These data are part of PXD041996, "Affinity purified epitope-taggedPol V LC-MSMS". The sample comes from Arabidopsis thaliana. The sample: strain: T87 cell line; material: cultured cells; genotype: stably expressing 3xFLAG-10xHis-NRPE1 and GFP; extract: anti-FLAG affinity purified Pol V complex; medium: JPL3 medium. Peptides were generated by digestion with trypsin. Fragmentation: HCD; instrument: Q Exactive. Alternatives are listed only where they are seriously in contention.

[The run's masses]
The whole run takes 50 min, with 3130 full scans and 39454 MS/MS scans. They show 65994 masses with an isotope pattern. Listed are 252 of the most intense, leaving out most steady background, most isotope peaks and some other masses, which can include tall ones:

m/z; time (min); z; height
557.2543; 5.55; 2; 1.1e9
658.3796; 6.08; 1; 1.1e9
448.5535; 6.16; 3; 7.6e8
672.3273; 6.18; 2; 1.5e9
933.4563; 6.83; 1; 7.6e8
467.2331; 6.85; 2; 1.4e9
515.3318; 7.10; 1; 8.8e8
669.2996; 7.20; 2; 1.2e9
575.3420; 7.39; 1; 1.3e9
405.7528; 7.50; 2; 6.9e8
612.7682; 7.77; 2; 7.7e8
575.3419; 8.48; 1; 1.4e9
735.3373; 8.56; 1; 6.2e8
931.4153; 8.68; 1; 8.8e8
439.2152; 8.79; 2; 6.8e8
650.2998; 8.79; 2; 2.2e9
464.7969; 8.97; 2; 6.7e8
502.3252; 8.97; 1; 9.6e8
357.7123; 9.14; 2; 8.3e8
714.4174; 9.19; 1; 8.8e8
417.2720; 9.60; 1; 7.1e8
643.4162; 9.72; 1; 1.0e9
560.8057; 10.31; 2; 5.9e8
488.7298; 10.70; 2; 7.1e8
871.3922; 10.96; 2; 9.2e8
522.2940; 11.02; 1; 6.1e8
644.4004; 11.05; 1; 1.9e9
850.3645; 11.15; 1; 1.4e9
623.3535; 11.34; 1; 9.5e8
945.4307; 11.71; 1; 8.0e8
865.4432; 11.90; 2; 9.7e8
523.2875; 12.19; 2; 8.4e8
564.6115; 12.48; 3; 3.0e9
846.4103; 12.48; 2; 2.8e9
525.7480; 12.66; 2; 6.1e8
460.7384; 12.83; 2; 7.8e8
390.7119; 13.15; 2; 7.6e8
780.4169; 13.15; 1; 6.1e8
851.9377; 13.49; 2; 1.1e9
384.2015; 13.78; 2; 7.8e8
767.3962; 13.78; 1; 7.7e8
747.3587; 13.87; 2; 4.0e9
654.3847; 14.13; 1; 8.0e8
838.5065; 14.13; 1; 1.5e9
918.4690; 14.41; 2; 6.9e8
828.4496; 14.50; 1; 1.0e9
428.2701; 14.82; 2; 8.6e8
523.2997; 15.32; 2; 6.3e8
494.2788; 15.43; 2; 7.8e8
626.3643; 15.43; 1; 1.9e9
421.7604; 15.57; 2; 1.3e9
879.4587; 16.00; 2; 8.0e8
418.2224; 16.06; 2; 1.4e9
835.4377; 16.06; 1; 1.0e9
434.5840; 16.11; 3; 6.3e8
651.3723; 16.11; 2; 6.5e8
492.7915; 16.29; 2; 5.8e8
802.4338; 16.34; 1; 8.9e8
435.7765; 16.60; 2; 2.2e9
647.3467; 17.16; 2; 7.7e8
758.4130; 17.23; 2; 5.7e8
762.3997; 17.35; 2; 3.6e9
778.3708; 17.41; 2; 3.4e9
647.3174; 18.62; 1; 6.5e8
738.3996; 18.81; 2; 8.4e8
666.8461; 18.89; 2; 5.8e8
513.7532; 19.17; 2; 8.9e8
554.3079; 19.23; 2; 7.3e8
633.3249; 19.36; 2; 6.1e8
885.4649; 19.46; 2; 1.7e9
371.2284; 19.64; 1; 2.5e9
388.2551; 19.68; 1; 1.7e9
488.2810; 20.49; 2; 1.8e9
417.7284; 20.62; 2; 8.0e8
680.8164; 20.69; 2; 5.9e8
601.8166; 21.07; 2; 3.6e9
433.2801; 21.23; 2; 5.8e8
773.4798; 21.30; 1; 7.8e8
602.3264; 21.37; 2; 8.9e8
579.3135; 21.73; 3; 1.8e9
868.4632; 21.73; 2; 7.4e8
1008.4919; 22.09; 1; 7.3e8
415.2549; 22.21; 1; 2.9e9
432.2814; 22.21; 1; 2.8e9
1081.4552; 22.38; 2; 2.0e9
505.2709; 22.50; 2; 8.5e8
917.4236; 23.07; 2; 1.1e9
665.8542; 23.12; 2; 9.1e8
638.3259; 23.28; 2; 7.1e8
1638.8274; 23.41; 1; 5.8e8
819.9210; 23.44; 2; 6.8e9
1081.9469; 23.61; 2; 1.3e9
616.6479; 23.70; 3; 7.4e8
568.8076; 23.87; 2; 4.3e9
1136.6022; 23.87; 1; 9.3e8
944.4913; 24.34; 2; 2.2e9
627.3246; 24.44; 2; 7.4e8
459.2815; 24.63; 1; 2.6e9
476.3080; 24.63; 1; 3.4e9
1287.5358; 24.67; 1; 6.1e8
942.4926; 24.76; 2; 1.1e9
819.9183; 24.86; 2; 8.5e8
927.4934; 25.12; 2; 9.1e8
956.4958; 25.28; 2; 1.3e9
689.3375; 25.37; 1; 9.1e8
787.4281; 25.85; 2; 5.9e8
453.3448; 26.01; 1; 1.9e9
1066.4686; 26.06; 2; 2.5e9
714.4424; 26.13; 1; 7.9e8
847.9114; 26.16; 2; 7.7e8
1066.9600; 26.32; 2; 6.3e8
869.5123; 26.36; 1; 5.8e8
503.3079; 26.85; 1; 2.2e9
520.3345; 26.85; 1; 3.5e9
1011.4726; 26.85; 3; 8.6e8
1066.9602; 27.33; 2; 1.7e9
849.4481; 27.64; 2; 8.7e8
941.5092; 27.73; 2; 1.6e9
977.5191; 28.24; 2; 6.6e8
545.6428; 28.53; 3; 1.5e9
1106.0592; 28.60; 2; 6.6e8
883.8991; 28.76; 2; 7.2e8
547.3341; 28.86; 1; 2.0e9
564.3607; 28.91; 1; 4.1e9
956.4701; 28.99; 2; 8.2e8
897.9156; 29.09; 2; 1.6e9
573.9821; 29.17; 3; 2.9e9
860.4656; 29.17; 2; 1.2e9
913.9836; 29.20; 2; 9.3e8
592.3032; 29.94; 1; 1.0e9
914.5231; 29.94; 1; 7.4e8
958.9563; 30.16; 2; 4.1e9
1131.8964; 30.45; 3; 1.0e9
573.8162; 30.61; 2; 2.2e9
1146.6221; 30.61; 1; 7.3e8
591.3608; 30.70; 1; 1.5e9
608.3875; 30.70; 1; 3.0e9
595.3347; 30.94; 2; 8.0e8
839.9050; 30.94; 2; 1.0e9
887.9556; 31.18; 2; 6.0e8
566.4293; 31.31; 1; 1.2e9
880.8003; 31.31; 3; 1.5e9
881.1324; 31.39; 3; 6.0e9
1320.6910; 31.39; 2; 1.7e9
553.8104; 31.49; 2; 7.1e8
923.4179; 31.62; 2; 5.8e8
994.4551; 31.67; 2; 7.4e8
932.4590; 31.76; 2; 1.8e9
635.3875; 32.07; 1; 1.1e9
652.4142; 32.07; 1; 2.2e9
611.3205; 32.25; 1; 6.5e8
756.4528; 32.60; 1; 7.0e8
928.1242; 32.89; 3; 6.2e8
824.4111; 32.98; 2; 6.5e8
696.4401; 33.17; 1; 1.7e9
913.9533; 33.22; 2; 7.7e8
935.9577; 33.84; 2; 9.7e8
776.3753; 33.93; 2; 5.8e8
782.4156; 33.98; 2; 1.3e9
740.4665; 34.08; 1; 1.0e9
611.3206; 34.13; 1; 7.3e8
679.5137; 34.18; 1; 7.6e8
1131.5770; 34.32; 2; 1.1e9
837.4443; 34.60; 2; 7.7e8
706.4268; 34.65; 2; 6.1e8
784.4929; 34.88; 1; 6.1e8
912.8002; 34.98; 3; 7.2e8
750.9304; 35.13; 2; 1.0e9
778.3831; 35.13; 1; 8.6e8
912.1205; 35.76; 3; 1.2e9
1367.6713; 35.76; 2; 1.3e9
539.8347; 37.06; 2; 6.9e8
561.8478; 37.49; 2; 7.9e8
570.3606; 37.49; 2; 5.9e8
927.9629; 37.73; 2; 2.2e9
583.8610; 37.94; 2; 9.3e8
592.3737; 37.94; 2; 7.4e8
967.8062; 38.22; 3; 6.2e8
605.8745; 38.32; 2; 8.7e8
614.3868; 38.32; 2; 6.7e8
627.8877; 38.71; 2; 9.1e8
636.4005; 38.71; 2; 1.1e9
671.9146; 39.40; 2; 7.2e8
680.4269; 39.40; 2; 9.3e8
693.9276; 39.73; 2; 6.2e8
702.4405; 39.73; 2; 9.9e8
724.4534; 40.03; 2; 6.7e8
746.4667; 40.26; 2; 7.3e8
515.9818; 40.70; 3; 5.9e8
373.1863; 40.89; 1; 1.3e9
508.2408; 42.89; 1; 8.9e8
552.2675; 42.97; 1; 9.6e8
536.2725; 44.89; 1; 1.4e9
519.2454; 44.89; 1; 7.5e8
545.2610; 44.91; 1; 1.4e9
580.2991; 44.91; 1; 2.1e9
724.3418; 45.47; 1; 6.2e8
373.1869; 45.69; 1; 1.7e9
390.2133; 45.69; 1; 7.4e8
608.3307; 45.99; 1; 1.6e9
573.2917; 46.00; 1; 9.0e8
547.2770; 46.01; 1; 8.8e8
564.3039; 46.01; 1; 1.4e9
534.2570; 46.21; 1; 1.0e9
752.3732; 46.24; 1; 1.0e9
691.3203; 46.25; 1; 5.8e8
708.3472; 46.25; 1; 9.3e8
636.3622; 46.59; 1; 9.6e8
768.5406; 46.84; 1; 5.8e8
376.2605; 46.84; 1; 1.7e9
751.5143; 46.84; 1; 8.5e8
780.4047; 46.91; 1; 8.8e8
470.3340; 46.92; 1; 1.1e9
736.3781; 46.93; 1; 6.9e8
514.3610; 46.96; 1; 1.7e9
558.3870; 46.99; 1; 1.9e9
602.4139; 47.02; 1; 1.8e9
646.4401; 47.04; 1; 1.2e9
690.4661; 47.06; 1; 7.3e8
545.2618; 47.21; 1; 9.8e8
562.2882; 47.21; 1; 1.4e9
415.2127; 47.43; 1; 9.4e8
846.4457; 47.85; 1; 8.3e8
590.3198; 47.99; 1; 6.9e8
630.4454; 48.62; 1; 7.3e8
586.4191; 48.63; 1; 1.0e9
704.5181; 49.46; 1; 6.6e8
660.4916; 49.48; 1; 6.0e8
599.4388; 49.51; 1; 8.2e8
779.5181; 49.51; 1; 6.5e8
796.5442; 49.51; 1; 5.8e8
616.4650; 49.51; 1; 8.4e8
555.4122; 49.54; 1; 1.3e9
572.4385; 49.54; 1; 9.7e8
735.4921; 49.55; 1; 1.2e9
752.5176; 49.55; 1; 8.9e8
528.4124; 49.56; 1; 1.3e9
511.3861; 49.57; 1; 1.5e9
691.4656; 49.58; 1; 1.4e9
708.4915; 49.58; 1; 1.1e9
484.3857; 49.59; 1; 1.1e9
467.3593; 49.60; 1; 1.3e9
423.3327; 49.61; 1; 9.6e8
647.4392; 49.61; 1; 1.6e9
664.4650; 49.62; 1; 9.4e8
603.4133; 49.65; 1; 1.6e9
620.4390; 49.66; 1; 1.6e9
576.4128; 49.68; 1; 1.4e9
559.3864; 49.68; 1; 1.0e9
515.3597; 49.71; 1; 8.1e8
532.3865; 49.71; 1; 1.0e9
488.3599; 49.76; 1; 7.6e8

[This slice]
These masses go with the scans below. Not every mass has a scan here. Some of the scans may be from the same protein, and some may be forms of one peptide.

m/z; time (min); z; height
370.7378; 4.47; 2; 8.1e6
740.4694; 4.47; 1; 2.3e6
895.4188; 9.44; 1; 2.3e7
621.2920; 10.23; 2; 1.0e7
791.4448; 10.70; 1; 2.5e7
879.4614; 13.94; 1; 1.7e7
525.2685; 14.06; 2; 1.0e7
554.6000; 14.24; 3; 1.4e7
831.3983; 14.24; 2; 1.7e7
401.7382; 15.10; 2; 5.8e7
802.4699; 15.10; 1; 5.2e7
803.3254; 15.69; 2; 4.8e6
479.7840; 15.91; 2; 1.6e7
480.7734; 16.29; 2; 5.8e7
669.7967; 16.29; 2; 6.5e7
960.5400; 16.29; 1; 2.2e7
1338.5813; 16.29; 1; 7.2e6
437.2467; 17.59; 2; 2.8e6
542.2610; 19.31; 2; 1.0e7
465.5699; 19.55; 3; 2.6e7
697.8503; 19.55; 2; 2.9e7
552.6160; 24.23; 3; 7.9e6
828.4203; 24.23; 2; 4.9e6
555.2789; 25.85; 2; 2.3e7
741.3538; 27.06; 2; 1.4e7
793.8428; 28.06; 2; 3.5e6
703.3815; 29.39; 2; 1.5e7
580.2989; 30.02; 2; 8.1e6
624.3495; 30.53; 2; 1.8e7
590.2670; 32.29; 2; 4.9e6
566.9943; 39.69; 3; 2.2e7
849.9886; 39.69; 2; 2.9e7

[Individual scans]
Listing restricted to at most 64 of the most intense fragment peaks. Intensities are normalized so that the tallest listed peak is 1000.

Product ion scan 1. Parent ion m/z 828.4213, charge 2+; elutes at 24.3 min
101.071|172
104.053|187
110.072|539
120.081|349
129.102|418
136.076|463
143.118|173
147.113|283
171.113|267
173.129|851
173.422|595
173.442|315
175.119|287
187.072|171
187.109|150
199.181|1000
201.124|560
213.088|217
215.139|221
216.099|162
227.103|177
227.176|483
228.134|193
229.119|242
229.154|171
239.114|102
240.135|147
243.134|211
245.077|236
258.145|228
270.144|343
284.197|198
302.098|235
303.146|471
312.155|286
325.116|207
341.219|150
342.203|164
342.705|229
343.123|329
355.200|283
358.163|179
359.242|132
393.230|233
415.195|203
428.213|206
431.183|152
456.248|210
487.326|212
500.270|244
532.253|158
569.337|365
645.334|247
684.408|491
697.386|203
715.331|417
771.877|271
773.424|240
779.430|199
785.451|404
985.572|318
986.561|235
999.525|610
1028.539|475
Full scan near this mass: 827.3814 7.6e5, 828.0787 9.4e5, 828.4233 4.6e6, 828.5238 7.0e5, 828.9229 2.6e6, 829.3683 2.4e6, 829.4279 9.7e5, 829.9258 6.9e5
Peak assignments:
- 303.15: y2 +HF
- 532.25: y4 +QT
- 645.33: y5 +L
- 773.42: y6 +K
- 999.53: y8 +PE
- 500.27: y8^2
- 715.33: y12^2
- 771.88: y13^2 +L
- 227.18: b2 +LL
- 284.20: b3 +G
- 199.18: a2
- 302.10: int(GED)
- 355.20: int(PEK)
- 697.39: int(PEKLQT)
- 101.07: imm Q
- 110.07: imm H
- 120.08: imm F
Best candidate: LLGEDEPEKLQTHF
Probability correct: 99%
Source protein: Large ribosomal subunit protein uL18z (RPL5A, Q8LBI1) (or a close relative)

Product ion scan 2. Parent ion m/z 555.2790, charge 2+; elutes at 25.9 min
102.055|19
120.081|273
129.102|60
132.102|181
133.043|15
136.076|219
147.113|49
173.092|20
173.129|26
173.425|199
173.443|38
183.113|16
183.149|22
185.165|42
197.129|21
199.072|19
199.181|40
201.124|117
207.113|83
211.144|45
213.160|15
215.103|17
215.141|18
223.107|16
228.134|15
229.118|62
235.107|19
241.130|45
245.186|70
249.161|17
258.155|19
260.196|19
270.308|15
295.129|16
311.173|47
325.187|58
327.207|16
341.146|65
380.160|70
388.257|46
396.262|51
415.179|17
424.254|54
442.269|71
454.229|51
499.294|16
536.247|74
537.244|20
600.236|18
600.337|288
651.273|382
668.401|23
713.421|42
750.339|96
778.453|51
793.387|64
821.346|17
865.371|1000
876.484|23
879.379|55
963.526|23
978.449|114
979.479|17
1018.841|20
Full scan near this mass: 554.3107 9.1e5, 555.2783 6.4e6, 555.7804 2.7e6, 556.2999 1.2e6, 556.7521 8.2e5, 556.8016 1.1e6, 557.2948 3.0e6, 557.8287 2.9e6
Peak assignments:
- 132.10: y1 +I
- 245.19: y2 +L
- 258.16: b2 +TR
- 536.25: b4 +YD
- 651.27: b5 +D
- 750.34: b6 +V
- 865.37: b7 +D
- 978.45: b8 +L
- 241.13: b2-NH3
- 201.12: int(DL-CO)
- 215.10: int(DV)
- 229.12: int(DL)
- 136.08: imm Y
Best candidate: TRYDDVDLI
Probability correct: 99%
Source protein: Isocitrate dehydrogenase [NAD] catalytic subunit 5, mitochondrial (IDH5, Q945K7) (or a close relative)

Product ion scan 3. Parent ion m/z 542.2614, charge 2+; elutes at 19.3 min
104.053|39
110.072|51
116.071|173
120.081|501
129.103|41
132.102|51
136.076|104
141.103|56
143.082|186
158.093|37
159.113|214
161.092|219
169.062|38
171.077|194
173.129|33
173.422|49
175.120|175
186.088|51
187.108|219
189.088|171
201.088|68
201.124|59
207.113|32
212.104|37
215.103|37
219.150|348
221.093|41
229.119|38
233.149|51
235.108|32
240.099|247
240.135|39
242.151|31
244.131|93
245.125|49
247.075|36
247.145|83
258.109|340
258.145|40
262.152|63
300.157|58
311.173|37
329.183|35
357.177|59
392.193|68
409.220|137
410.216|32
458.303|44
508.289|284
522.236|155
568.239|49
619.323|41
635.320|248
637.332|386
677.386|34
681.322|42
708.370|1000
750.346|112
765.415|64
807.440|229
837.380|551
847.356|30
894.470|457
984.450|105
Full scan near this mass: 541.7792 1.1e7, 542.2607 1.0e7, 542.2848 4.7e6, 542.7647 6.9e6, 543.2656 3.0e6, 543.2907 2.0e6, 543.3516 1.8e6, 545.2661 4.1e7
Peak assignments:
- 175.12: y1 +R
- 522.24: y4 +SME
- 635.32: y5 +I
- 750.35: y6 +D
- 837.38: y7 +S
- 984.45: y8 +F
- 247.15: b2 +VF
- 158.09: y1-NH3
- 219.15: a2
- 104.05: imm M
- 120.08: imm F
Best candidate: VFSDISMER
Probability correct: 99%
Source protein: Ubiquitin-activating enzyme E1 1 (UBA1, P93028)

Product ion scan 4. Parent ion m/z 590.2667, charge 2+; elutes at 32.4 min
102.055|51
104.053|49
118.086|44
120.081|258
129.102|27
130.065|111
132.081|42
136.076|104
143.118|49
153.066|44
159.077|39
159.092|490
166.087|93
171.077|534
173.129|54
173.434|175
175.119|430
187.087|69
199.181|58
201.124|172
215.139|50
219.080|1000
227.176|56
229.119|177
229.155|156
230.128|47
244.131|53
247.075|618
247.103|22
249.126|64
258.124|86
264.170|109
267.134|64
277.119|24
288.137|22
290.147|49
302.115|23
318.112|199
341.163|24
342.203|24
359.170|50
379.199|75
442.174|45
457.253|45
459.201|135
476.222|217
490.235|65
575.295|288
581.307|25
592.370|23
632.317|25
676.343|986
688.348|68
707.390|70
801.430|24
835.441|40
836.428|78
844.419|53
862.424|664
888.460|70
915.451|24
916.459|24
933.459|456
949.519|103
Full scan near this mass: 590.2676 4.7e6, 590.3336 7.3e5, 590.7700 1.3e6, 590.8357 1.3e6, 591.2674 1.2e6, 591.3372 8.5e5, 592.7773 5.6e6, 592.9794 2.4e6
Peak assignments:
- 175.12: y1 +R
- 290.15: y2 +D
- 476.22: y3 +W
- 575.30: y4 +V
- 676.34: y5 +T
- 862.42: y6 +W
- 933.46: y7 +A
- 247.08: b2 +DM
- 318.11: b3 +A
- 459.20: y3-NH3
- 844.42: y6-H2O
- 915.45: y7-H2O
- 219.08: a2
- 173.13: int(TV-CO)
- 201.12: int(TV)
- 230.13: int(AW-CO)
- 258.12: int(AW)
- 288.14: int(WT)
- 302.12: int(WD)
- 341.16: int(AWT-H2O)
- 359.17: int(AWT)
- 104.05: imm M
- 159.09: imm W
- 916.46: y7-H2O M+1
Best candidate: DMAWTVWDR
Probability correct: 99%
Source protein: Ubiquitin-activating enzyme E1 1 (UBA1, P93028)

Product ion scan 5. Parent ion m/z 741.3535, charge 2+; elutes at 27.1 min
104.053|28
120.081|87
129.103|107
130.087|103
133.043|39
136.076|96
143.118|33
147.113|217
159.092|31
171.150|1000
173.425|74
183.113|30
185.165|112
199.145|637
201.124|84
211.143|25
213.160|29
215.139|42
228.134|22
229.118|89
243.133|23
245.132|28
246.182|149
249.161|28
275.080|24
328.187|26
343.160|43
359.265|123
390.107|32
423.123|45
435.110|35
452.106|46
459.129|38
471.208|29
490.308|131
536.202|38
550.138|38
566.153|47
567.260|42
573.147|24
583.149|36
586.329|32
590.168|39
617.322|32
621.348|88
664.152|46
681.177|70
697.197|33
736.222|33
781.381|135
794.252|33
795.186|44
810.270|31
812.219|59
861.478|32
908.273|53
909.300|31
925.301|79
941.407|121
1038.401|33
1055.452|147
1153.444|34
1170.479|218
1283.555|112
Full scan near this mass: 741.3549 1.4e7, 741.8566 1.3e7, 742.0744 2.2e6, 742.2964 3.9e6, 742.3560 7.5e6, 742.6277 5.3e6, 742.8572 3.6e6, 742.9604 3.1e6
Peak assignments:
- 147.11: y1 +K
- 246.18: y2 +V
- 359.27: y3 +L
- 490.31: y4 +M
- 621.35: y5 +M
- 781.38: y6 +C[+57.0215]
- 941.41: y7 +C[+57.0215]
- 471.21: y7^2
- 1055.45: y8 +N
- 1170.48: y9 +D
- 1283.56: y10 +I
- 199.15: b2 +VV
- 129.10: y1-H2O
- 130.09: y1-NH3
- 1153.44: y9-NH3
- 171.15: a2
- 185.17: int(VI-CO)
- 201.12: int(ID-CO)
- 213.16: int(VI)
- 229.12: int(ID)
- 245.13: int(ML)
- 275.08: int(NC[+57.0215])
- 328.19: int(VID)
- 343.16: int(IDN)
- 390.11: int(DNC[+57.0215])
- 423.12: int(C[+57.0215]MM)
- 435.11: int(NC[+57.0215]C[+57.0215])
- 452.11: int(C[+57.0215]C[+57.0215]M)
- 536.20: int(C[+57.0215]MML)
- 550.14: int(DNC[+57.0215]C[+57.0215])
- 566.15: int(NC[+57.0215]C[+57.0215]M)
- 583.15: int(C[+57.0215]C[+57.0215]MM)
- 104.05: imm M
- 133.04: imm C(cam)
Best candidate: VVIDNC[+57.0215]C[+57.0215]MMLVK
Probability correct: 99%
Source protein: Isocitrate dehydrogenase [NAD] catalytic subunit 5, mitochondrial (IDH5, Q945K7) (or a close relative)

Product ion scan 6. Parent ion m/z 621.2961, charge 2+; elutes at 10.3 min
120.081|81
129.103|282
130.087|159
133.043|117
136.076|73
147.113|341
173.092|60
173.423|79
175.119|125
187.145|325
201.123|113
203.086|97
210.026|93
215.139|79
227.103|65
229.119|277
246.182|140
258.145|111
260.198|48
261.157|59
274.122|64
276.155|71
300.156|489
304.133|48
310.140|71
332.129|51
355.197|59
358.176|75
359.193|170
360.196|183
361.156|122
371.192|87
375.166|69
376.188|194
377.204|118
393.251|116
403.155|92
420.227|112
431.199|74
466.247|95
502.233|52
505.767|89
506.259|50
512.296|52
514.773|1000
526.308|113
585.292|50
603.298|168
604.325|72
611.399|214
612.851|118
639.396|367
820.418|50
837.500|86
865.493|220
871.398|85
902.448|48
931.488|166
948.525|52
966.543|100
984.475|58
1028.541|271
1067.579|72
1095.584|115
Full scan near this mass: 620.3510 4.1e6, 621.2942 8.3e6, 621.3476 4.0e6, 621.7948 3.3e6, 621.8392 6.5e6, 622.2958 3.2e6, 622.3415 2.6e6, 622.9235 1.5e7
Peak assignments:
- 175.12: y1 +R
- 512.30: y4 +LHS
- 871.40: y7 +DED
- 984.48: y8 +I
- 371.19: b3 +QEI
Best candidate: QEIDEDLHSR
Probability correct: 90%
Source protein: Ubiquitin-activating enzyme E1 1 (UBA1, P93028) (or a close relative)

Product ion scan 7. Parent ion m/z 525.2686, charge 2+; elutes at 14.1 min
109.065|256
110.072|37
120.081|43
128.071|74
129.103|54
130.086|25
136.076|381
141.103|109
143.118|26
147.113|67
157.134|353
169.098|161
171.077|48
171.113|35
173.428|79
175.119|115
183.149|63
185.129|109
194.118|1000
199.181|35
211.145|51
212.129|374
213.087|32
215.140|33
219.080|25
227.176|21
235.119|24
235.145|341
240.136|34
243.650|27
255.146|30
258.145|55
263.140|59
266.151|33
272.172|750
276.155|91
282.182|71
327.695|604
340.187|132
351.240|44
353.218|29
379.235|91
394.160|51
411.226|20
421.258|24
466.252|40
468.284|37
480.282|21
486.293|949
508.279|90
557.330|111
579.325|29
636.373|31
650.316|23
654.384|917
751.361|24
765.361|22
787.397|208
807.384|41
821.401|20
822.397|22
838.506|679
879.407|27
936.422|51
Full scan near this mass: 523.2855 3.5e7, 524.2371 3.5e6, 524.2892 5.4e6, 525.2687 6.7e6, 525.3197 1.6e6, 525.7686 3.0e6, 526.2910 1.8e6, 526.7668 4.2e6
Peak assignments: none made
Best candidate: not identified

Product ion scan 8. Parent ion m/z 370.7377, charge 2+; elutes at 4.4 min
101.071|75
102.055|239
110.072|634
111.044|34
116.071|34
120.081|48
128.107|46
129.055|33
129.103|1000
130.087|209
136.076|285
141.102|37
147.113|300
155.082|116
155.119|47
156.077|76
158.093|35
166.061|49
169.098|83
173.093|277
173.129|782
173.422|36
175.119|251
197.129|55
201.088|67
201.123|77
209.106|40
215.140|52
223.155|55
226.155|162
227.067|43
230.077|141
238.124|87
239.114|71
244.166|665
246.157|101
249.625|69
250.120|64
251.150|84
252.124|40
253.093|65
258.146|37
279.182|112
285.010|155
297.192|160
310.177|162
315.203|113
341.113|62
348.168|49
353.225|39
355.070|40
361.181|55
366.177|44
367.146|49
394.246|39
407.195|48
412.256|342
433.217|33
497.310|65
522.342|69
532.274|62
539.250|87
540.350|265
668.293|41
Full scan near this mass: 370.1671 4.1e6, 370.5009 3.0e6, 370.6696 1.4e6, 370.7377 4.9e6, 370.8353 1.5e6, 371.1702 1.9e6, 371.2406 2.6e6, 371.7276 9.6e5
Peak assignments:
- 147.11: y1 +K
- 244.17: y2 +P
- 315.20: y3 +A
- 412.26: y4 +P
- 540.35: y5 +K
- 201.12: b2 +TV
- 497.31: b5 +KPA
- 129.10: y1-H2O
- 130.09: y1-NH3
- 226.16: y2-H2O
- 297.19: y3-H2O
- 394.25: y4-H2O
- 173.13: a2
Best candidate: TVKPAPK
Probability correct: 99%
Source protein: Large ribosomal subunit protein uL18z (RPL5A, Q8LBI1)

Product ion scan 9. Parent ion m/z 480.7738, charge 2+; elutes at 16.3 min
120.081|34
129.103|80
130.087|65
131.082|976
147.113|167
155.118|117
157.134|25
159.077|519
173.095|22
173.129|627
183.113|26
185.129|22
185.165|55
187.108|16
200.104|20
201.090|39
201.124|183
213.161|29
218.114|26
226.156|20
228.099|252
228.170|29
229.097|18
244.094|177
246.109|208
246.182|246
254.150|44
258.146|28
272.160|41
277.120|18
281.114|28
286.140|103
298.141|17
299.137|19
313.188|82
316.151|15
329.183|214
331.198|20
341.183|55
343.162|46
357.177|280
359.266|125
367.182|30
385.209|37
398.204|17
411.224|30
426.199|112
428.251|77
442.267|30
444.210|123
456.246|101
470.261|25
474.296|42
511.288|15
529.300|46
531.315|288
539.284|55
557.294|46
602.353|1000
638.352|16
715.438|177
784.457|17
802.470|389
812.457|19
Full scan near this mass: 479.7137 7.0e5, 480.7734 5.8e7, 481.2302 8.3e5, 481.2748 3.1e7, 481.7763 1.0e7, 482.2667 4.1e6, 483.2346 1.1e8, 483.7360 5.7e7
Peak assignments:
- 147.11: y1 +K
- 246.18: y2 +V
- 359.27: y3 +I
- 474.30: y4 +D
- 531.32: y5 +G
- 602.35: y6 +A
- 715.44: y7 +I
- 802.47: y8 +S
- 159.08: b2 +SA
- 246.11: b3 +S
- 129.10: y1-H2O
- 130.09: y1-NH3
- 228.17: y2-H2O
- 784.46: y8-H2O
- 428.25: y9-H2O^2
- 228.10: b3-H2O
- 341.18: b4-H2O
- 131.08: a2
- 218.11: a3
- 157.13: int(IA-CO)
- 173.13: int(SI-CO)
- 183.11: int(SI-H2O)
- 185.13: int(IA)
- 185.17: int(IV-CO)
- 201.12: int(SI)
- 213.16: int(IV)
- 244.09: int(AGD)
- 254.15: int(ASI-H2O)
- 272.16: int(ASI)
- 286.14: int(GDI)
- 329.18: int(SIAG)
- 357.18: int(IAGD)
- 385.21: int(GDIV)
Best candidate: SASIAGDIVK
Probability correct: 99%
Source protein: Large ribosomal subunit protein uL18z (RPL5A, Q8LBI1) (or a close relative)

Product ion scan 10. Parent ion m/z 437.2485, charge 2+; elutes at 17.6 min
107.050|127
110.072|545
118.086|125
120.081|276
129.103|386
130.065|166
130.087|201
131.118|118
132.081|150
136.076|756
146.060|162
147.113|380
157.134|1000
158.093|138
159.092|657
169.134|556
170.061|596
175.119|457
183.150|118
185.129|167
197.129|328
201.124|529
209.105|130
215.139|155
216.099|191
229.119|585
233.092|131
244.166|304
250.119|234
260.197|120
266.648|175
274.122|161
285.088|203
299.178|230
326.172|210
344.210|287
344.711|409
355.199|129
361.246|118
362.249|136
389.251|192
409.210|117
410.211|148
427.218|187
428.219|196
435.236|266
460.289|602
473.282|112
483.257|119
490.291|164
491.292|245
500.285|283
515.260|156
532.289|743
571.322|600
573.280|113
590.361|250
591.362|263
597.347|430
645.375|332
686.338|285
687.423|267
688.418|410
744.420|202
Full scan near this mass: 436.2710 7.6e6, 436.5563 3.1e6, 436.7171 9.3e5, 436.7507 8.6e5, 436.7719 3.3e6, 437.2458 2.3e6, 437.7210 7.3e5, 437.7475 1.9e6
Peak assignments:
- 175.12: y1 +R
- 435.24: y3 +PY
- 532.29: y4 +P
- 266.65: y4^2
- 645.38: y5 +L
- 229.12: b2 +VE
- 158.09: y1-NH3
- 515.26: y4-NH3
- 201.12: a2
- 136.08: imm Y
Best candidate: VELPPYR
Probability correct: 90%
Source protein: Ubiquitin-activating enzyme E1 1 (UBA1, P93028)

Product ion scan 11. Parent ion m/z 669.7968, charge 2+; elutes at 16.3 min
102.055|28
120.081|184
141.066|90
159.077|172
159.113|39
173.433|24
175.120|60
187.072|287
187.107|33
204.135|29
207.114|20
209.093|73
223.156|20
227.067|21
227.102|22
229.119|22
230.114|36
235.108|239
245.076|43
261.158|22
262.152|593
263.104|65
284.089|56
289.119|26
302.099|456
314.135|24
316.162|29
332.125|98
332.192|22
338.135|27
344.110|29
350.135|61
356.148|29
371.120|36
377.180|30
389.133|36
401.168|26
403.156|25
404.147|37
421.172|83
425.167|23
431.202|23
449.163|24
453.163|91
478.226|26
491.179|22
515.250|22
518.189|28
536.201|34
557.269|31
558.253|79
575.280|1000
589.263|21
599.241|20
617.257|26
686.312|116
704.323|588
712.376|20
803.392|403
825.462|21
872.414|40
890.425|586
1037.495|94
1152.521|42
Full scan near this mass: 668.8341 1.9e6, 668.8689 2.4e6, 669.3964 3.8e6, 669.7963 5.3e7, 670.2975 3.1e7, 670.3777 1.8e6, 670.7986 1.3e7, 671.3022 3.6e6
Peak assignments:
- 175.12: y1 +R
- 262.15: y2 +S
- 377.18: y3 +D
- 478.23: y4 +T
- 575.28: y5 +P
- 704.32: y6 +E
- 803.39: y7 +V
- 890.43: y8 +S
- 1037.50: y9 +F
- 1152.52: y10 +D
- 187.07: b2 +GE
- 302.10: b3 +D
- 449.16: b4 +F
- 536.20: b5 +S
- 557.27: y5-H2O
- 558.25: y5-NH3
- 686.31: y6-H2O
- 872.41: y8-H2O
- 284.09: b3-H2O
- 518.19: b5-H2O
- 617.26: b6-H2O
- 159.08: a2
- 421.17: a4
- 159.11: int(SV-CO)
- 187.11: int(SV)
- 207.11: int(FS-CO)
- 209.09: int(EP-H2O)
- 227.07: int(ED-H2O)
- 227.10: int(EP)
- 229.12: int(VE)
- 235.11: int(FS)
- 245.08: int(ED)
- 263.10: int(DF)
- 314.14: int(PTD)
- 332.13: int(DFS-H2O)
- 350.14: int(DFS)
- 401.17: int(PTDS)
- 102.06: imm E
- 120.08: imm F
Best candidate: GEDFSVEPTDSR
Probability correct: 99%
Source protein: Large ribosomal subunit protein uL18z (RPL5A, Q8LBI1) (or a close relative)

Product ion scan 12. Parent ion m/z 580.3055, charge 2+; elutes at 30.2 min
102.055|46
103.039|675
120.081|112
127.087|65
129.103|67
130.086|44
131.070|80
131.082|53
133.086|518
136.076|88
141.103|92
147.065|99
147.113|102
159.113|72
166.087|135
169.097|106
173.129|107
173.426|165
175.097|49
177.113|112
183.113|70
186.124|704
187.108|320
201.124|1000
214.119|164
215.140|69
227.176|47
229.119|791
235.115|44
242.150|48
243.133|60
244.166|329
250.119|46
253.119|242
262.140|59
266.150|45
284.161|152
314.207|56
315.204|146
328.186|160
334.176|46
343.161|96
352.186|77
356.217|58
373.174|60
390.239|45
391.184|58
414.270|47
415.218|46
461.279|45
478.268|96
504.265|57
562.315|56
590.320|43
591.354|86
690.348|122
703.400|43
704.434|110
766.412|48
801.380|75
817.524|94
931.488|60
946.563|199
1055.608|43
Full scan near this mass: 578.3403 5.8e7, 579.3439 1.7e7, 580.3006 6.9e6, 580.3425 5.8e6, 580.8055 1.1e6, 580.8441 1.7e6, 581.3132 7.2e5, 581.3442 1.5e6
Peak assignments:
- 147.11: y1 +K
- 262.14: y2 +D
- 391.18: y3 +E
- 504.27: y4 +L
- 690.35: y5 +W
- 931.49: y7 +LQ
- 229.12: b2 +EV
- 129.10: y1-H2O
- 130.09: y1-NH3
- 373.17: y3-H2O
- 801.38: y6-NH3
- 102.06: a1
- 201.12: a2
- 314.21: a3
Best candidate: EVLQWLEDK
Probability correct: 99%
Source protein: Ubiquitin-activating enzyme E1 1 (UBA1, P93028)

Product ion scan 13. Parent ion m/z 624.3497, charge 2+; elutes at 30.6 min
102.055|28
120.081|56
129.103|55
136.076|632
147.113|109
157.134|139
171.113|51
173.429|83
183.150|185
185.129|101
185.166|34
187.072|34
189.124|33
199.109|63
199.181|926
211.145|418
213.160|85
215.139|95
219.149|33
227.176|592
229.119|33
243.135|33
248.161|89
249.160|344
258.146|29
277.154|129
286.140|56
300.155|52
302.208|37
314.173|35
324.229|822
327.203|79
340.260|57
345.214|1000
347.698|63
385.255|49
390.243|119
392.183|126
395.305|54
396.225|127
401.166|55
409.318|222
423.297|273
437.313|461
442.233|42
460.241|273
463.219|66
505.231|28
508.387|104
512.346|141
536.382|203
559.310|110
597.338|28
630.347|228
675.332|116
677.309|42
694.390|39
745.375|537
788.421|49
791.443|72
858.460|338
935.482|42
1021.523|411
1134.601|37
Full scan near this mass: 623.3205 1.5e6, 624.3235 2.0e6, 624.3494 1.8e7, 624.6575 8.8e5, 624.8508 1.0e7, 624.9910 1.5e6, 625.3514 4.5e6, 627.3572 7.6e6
Peak assignments:
- 147.11: y1 +K
- 248.16: y2 +T
- 345.21: y3 +P
- 460.24: y4 +D
- 559.31: y5 +V
- 630.35: y6 +A
- 745.38: y7 +D
- 858.46: y8 +L
- 1021.52: y9 +Y
- 1134.60: y10 +L
- 227.18: b2 +LL
- 390.24: b3 +Y
- 129.10: y1-H2O
- 327.20: y3-H2O
- 442.23: y4-H2O
- 199.18: a2
- 171.11: int(AV)
- 187.07: int(DA)
- 199.11: int(PT)
- 229.12: int(LD)
- 249.16: int(LY-CO)
- 277.15: int(LY)
- 286.14: int(DAV)
- 300.16: int(LDA)
- 392.18: int(YLD)
- 401.17: int(DAVD)
- 463.22: int(YLDA)
- 136.08: imm Y
Best candidate: LLYLDAVDPTK
Probability correct: 99%
Source protein: ATP-dependent Clp protease proteolytic subunit 5, chloroplastic (CLPP5, Q9S834)

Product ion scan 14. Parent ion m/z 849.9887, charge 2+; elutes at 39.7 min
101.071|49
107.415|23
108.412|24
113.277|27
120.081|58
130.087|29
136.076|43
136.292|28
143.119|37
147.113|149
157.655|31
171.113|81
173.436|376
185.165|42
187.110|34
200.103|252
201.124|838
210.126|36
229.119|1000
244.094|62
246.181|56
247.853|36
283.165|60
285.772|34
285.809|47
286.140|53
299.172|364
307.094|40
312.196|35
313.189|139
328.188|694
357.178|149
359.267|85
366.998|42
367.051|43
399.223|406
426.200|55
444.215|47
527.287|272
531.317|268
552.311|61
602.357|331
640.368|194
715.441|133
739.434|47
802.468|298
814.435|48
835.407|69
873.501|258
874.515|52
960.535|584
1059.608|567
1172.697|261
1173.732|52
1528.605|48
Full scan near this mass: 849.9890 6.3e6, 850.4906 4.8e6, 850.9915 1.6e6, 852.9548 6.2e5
Relative to scan 9, the neutral mass is about 738.43 Da heavier. Recurring here: scan 9's y1, y2, y3, y5, y6, y7 and y8.
Peak assignments:
- 147.11: y1 +K
- 246.18: y2 +V
- 359.27: y3 +I
- 531.32: y5 +GD
- 602.36: y6 +A
- 715.44: y7 +I
- 802.47: y8 +S
- 873.50: y9 +A
- 960.54: y10 +S
- 1059.61: y11 +V
- 1172.70: y12 +I
- 229.12: b2 +DI
- 328.19: b3 +V
- 399.22: b4 +A
- 527.29: b5 +Q
- 640.37: b6 +I
- 739.43: b7 +V
- 130.09: y1-NH3
- 201.12: a2
- 143.12: int(VA-CO)
- 171.11: int(VA)
- 187.11: int(VS)
- 200.10: int(AQ)
- 244.09: int(AGD)
- 286.14: int(GDI)
- 299.17: int(VAQ)
- 313.19: int(AQI)
- 357.18: int(IAGD)
- 101.07: imm Q
Best candidate: DIVAQIVSASIAGDIVK
Probability correct: 99%
Source protein: Large ribosomal subunit protein uL18z (RPL5A, Q8LBI1) (or a close relative)

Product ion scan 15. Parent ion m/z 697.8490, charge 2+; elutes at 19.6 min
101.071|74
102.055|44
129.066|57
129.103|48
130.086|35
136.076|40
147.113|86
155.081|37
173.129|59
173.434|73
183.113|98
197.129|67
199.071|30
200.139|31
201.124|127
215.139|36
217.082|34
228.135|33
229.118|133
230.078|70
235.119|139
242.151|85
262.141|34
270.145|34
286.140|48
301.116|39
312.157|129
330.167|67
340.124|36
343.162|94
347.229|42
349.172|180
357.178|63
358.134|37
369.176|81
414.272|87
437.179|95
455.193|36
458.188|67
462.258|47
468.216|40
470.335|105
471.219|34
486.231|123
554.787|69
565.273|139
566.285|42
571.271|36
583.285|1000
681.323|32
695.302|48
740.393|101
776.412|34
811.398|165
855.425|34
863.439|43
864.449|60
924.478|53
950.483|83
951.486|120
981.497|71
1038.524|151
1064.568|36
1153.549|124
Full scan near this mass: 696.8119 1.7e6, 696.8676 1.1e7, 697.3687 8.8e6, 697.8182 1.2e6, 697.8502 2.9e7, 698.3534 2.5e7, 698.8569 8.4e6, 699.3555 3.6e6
Peak assignments:
- 147.11: y1 +K
- 262.14: y2 +D
- 349.17: y3 +S
- 486.23: y4 +H
- 583.29: y5 +P
- 811.40: y7 +DI
- 924.48: y8 +L
- 981.50: y9 +G
- 1038.52: y10 +G
- 1153.55: y11 +D
- 129.07: b2 +GA
- 242.15: b3 +L
- 357.18: b4 +D
- 471.22: b6 +GG
- 129.10: y1-H2O
- 130.09: y1-NH3
- 468.22: y4-H2O
- 565.27: y5-H2O
- 681.32: b8-H2O
- 101.07: a2
- 201.12: int(LD-CO)
- 228.14: int(GGL)
- 229.12: int(LD)
- 230.08: int(DGG)
- 235.12: int(PH)
- 286.14: int(LDG)
- 340.12: int(HSD)
- 343.16: int(LDGG)
- 437.18: int(PHSD)
Best candidate: GALDGGLDIPHSDK
Probability correct: 99%
Source protein: Large ribosomal subunit protein uL18z (RPL5A, Q8LBI1) (or a close relative)

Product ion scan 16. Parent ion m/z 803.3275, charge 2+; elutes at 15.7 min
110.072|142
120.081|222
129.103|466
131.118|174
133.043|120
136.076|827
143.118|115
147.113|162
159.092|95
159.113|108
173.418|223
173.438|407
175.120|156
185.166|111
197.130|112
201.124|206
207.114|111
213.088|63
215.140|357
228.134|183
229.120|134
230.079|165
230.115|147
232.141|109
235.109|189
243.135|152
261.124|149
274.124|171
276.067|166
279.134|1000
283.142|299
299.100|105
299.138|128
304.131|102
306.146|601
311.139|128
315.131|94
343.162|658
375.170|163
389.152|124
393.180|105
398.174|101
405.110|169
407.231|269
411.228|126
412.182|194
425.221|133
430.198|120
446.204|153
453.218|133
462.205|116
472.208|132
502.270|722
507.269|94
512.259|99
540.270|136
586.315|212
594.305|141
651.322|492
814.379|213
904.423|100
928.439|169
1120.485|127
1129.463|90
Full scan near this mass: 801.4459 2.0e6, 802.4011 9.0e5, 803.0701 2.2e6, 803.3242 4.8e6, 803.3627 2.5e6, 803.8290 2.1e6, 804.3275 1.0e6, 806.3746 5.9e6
Peak assignments:
- 175.12: y1 +R
- 232.14: y2 +G
- 507.27: y4 +FQ
- 594.31: y5 +S
- 651.32: y6 +G
- 814.38: y7 +Y
- 928.44: y8 +N
- 274.12: b2 +IC[+57.0215]
- 389.15: b3 +D
- 405.11: int(C[+57.0215]DE)
- 120.08: imm F
- 133.04: imm C(cam)
- 136.08: imm Y
Best candidate: IC[+57.0215]DEC[+57.0215]NYGSFQGR
Probability correct: 99%
Source protein: PHD finger-like domain-containing protein 5B (At1g07170, Q0WMV8)

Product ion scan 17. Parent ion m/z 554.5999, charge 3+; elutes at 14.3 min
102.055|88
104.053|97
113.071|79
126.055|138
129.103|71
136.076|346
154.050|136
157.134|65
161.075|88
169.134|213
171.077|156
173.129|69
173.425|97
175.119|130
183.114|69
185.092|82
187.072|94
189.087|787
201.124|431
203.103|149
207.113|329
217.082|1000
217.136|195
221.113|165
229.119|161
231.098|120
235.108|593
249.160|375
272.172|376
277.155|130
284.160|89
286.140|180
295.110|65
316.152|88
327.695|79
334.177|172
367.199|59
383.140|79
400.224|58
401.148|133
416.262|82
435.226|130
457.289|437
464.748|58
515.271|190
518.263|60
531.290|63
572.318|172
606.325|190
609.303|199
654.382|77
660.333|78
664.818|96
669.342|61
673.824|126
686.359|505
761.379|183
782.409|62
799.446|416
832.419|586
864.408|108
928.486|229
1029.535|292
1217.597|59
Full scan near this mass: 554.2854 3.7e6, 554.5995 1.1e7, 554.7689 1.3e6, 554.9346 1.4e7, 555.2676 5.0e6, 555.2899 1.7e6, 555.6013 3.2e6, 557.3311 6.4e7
Peak assignments:
- 175.12: y1 +R
- 272.17: y2 +P
- 457.29: y4 +GK
- 572.32: y5 +D
- 686.36: y6 +N
- 799.45: y7 +L
- 400.22: y7^2
- 928.49: y8 +E
- 464.75: y8^2
- 1029.54: y9 +T
- 515.27: y9^2
- 1217.60: y11 +GM
- 609.30: y11^2
- 673.82: y12^2 +E
- 217.08: b2 +SE
- 316.15: b3 +V
- 664.82: y12-H2O^2
- 189.09: a2
- 187.07: int(EG)
- 201.12: int(EV-CO)
- 203.10: int(TE-CO)
- 229.12: int(EV)
- 231.10: int(TE)
- 286.14: int(VEG)
- 102.06: imm E
- 104.05: imm M
Best candidate: SEVEGMTELNDGKPR
Probability correct: 99%
Source protein: Ubiquitin-activating enzyme E1 1 (UBA1, P93028) (or a close relative)

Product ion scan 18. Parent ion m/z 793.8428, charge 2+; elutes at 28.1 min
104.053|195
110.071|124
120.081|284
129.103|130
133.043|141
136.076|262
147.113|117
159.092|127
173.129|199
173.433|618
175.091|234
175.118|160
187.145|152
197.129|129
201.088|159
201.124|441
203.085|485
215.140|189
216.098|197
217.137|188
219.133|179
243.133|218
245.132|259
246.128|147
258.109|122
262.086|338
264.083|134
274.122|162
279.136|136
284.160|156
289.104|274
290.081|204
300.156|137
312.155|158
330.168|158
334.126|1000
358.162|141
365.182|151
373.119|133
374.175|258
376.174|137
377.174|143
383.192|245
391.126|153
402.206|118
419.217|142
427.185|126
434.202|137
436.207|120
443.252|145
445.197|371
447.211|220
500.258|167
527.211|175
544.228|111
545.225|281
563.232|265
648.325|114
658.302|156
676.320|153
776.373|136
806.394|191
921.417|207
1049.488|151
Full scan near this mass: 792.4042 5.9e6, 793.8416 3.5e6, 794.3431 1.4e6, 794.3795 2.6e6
Peak assignments:
- 175.12: y1 +R
- 806.39: y6
- 921.42: y7 +D
- 1049.49: y8 +Q
- 290.08: b2 +C[+57.0215]E
- 391.13: b3 +T
- 373.12: b3-H2O
- 133.04: a1
- 262.09: a2
- 120.08: imm F
- 159.09: imm W
Best candidate: C[+57.0215]ETFQDC[+57.0215]LTWAR
Probability correct: 99%
Source protein: Ubiquitin-activating enzyme E1 1 (UBA1, P93028)

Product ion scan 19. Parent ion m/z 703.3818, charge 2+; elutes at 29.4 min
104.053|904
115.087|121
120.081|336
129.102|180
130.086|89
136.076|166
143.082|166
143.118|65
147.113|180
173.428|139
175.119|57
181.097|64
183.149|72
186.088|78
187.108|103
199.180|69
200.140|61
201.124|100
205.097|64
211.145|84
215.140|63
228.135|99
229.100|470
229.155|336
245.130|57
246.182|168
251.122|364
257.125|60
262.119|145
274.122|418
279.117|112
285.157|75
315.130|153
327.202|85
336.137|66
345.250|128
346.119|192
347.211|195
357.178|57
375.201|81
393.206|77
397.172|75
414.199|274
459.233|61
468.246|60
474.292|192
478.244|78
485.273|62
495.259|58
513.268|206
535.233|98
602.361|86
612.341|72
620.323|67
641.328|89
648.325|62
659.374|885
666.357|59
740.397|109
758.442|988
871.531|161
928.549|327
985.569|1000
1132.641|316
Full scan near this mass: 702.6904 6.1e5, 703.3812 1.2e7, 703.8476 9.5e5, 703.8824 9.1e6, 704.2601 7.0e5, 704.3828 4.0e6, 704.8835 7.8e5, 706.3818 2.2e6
Peak assignments:
- 147.11: y1 +K
- 246.18: y2 +V
- 345.25: y3 +V
- 474.29: y4 +E
- 659.37: y6 +GQ
- 758.44: y7 +V
- 871.53: y8 +I
- 928.55: y9 +G
- 985.57: y10 +G
- 1132.64: y11 +F
- 143.08: b2 +AA
- 274.12: b3 +M
- 535.23: b6 +FGG
- 648.33: b7 +I
- 129.10: y1-H2O
- 130.09: y1-NH3
- 229.16: y2-NH3
- 115.09: a2
- 620.32: a7
- 186.09: int(GQ)
- 205.10: int(FG)
- 228.14: int(GGI)
- 251.12: int(MF-CO)
- 262.12: int(FGG)
- 279.12: int(MF)
- 285.16: int(VGQ)
- 315.13: int(GQE)
- 327.20: int(GGIV)
- 336.14: int(MFG)
- 357.18: int(QEV)
- 375.20: int(FGGI)
- 414.20: int(VGQE)
- 104.05: imm M
- 120.08: imm F
Best candidate: AAMFGGIVGQEVVK
Probability correct: 99%
Source protein: Ubiquitin-activating enzyme E1 1 (UBA1, P93028) (or a close relative)

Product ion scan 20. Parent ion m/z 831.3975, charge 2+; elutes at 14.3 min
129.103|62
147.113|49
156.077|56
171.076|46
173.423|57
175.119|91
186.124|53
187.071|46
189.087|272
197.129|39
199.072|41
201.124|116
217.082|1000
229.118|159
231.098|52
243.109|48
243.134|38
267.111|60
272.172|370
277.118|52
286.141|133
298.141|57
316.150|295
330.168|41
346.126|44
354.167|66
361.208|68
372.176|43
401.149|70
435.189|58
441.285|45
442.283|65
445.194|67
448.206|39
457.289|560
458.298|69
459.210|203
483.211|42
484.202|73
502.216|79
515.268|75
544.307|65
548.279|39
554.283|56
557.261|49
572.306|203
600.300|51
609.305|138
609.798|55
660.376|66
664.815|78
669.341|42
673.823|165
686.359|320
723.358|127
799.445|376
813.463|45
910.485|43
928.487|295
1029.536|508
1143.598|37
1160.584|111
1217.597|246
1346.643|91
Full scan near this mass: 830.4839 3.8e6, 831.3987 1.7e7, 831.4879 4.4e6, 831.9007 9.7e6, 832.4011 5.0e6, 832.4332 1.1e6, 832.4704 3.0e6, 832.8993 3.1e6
The same neutral mass as scan 17, at another charge and at about the same time. Shared peaks include scan 17's y6, y7, y8, y9, y9^2, y11, y11^2 and y12^2.
Peak assignments:
- 175.12: y1 +R
- 272.17: y2 +P
- 457.29: y4 +GK
- 686.36: y6 +ND
- 799.45: y7 +L
- 928.49: y8 +E
- 1029.54: y9 +T
- 515.27: y9^2
- 1160.58: y10 +M
- 1217.60: y11 +G
- 609.31: y11^2
- 1346.64: y12 +E
- 673.82: y12^2
- 723.36: y13^2 +V
- 217.08: b2 +SE
- 316.15: b3 +V
- 445.19: b4 +E
- 502.22: b5 +G
- 600.30: y11-H2O^2
- 664.82: y12-H2O^2
- 199.07: b2-H2O
- 298.14: b3-H2O
- 484.20: b5-H2O
- 189.09: a2
- 186.12: int(GK)
- 187.07: int(EG)
- 201.12: int(EV-CO)
- 229.12: int(EV)
- 231.10: int(TE)
- 243.13: int(EL)
- 286.14: int(VEG)
Best candidate: SEVEGMTELNDGKPR
Probability correct: 99%
Source protein: Ubiquitin-activating enzyme E1 1 (UBA1, P93028) (or a close relative)

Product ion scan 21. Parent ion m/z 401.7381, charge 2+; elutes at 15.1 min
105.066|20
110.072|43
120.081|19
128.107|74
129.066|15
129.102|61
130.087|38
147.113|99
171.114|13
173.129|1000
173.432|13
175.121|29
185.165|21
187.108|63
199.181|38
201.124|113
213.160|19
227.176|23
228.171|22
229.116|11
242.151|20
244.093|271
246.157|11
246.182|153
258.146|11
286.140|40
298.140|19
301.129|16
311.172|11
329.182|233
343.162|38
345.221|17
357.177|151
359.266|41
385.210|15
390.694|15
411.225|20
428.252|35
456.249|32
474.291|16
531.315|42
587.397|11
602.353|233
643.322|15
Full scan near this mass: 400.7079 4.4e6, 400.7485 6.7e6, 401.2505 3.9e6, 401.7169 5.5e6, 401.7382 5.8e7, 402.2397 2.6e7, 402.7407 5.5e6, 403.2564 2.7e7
Compared with scan 9, the neutral mass is about 158.07 Da lighter. Shared peaks include scan 9's y1, y2, y3, y4, y5 and y6.
Peak assignments:
- 147.11: y1 +K
- 246.18: y2 +V
- 359.27: y3 +I
- 474.29: y4 +D
- 531.32: y5 +G
- 602.35: y6 +A
- 201.12: b2 +SI
- 329.18: b4 +AG
- 129.10: y1-H2O
- 130.09: y1-NH3
- 228.17: y2-H2O
- 311.17: b4-H2O
- 173.13: a2
- 129.07: int(AG)
- 185.17: int(IV-CO)
- 213.16: int(IV)
- 242.15: int(IAG)
- 244.09: int(AGD)
- 286.14: int(GDI)
- 357.18: int(IAGD)
- 385.21: int(GDIV)
Best candidate: SIAGDIVK
Probability correct: 99%
Source protein: Large ribosomal subunit protein uL18z (RPL5A, Q8LBI1) (or a close relative)

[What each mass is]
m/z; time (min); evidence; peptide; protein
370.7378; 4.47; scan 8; TVKPAPK; RPL5A
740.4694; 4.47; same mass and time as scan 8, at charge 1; TVKPAPK; RPL5A
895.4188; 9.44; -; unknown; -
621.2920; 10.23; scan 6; QEIDEDLHSR; UBA1 (or a close relative)
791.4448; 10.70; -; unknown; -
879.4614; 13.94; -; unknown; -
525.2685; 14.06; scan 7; unknown; -
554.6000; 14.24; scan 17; SEVEGMTELNDGKPR; UBA1 (or a close relative)
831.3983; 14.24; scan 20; SEVEGMTELNDGKPR; UBA1 (or a close relative)
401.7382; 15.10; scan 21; SIAGDIVK; RPL5A (or a close relative)
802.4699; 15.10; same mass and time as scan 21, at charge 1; SIAGDIVK; RPL5A (or a close relative)
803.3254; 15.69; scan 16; IC[+57.0215]DEC[+57.0215]NYGSFQGR; At1g07170
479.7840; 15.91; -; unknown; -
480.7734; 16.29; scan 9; SASIAGDIVK; RPL5A (or a close relative)
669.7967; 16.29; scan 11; GEDFSVEPTDSR; RPL5A (or a close relative)
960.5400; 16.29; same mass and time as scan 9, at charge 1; SASIAGDIVK; RPL5A (or a close relative)
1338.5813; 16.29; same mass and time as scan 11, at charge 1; GEDFSVEPTDSR; RPL5A (or a close relative)
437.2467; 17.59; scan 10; VELPPYR; UBA1
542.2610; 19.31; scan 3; VFSDISMER; UBA1
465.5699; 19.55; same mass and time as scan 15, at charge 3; GALDGGLDIPHSDK; RPL5A (or a close relative)
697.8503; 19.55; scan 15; GALDGGLDIPHSDK; RPL5A (or a close relative)
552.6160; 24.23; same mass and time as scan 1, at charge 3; LLGEDEPEKLQTHF; RPL5A (or a close relative)
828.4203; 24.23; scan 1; LLGEDEPEKLQTHF; RPL5A (or a close relative)
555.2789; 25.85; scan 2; TRYDDVDLI; IDH5 (or a close relative)
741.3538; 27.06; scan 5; VVIDNC[+57.0215]C[+57.0215]MMLVK; IDH5 (or a close relative)
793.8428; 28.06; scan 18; C[+57.0215]ETFQDC[+57.0215]LTWAR; UBA1
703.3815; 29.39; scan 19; AAMFGGIVGQEVVK; UBA1 (or a close relative)
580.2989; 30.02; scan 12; EVLQWLEDK; UBA1
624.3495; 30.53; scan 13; LLYLDAVDPTK; CLPP5
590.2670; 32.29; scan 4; DMAWTVWDR; UBA1
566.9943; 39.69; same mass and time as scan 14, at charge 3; DIVAQIVSASIAGDIVK; RPL5A (or a close relative)
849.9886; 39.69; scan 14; DIVAQIVSASIAGDIVK; RPL5A (or a close relative)

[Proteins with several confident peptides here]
- Scans 1, 8, 9, 11, 14, 15 and 21: 7 peptides of Large ribosomal subunit protein uL18z (RPL5A, Q8LBI1). These scans cover residues 59-75, 127-138, 164-177, 209-222 and 255-261 of its 301 residues. 6 of the peptides could also come from a close relative.
- Scans 2 and 5: 2 peptides of Isocitrate dehydrogenase [NAD] catalytic subunit 5, mitochondrial (IDH5, Q945K7). These scans cover residues 147-155 and 242-253 of its 374 residues. Each could also come from a close relative.
- Scans 3, 4, 6, 10, 12, 17, 18, 19 and 20: 8 peptides of Ubiquitin-activating enzyme E1 1 (UBA1, P93028). These scans cover residues 71-80, 186-194, 276-290, 424-437, 725-736, 980-988, 999-1007 and 1047-1053 of its 1080 residues. 3 of the peptides could also come from a close relative.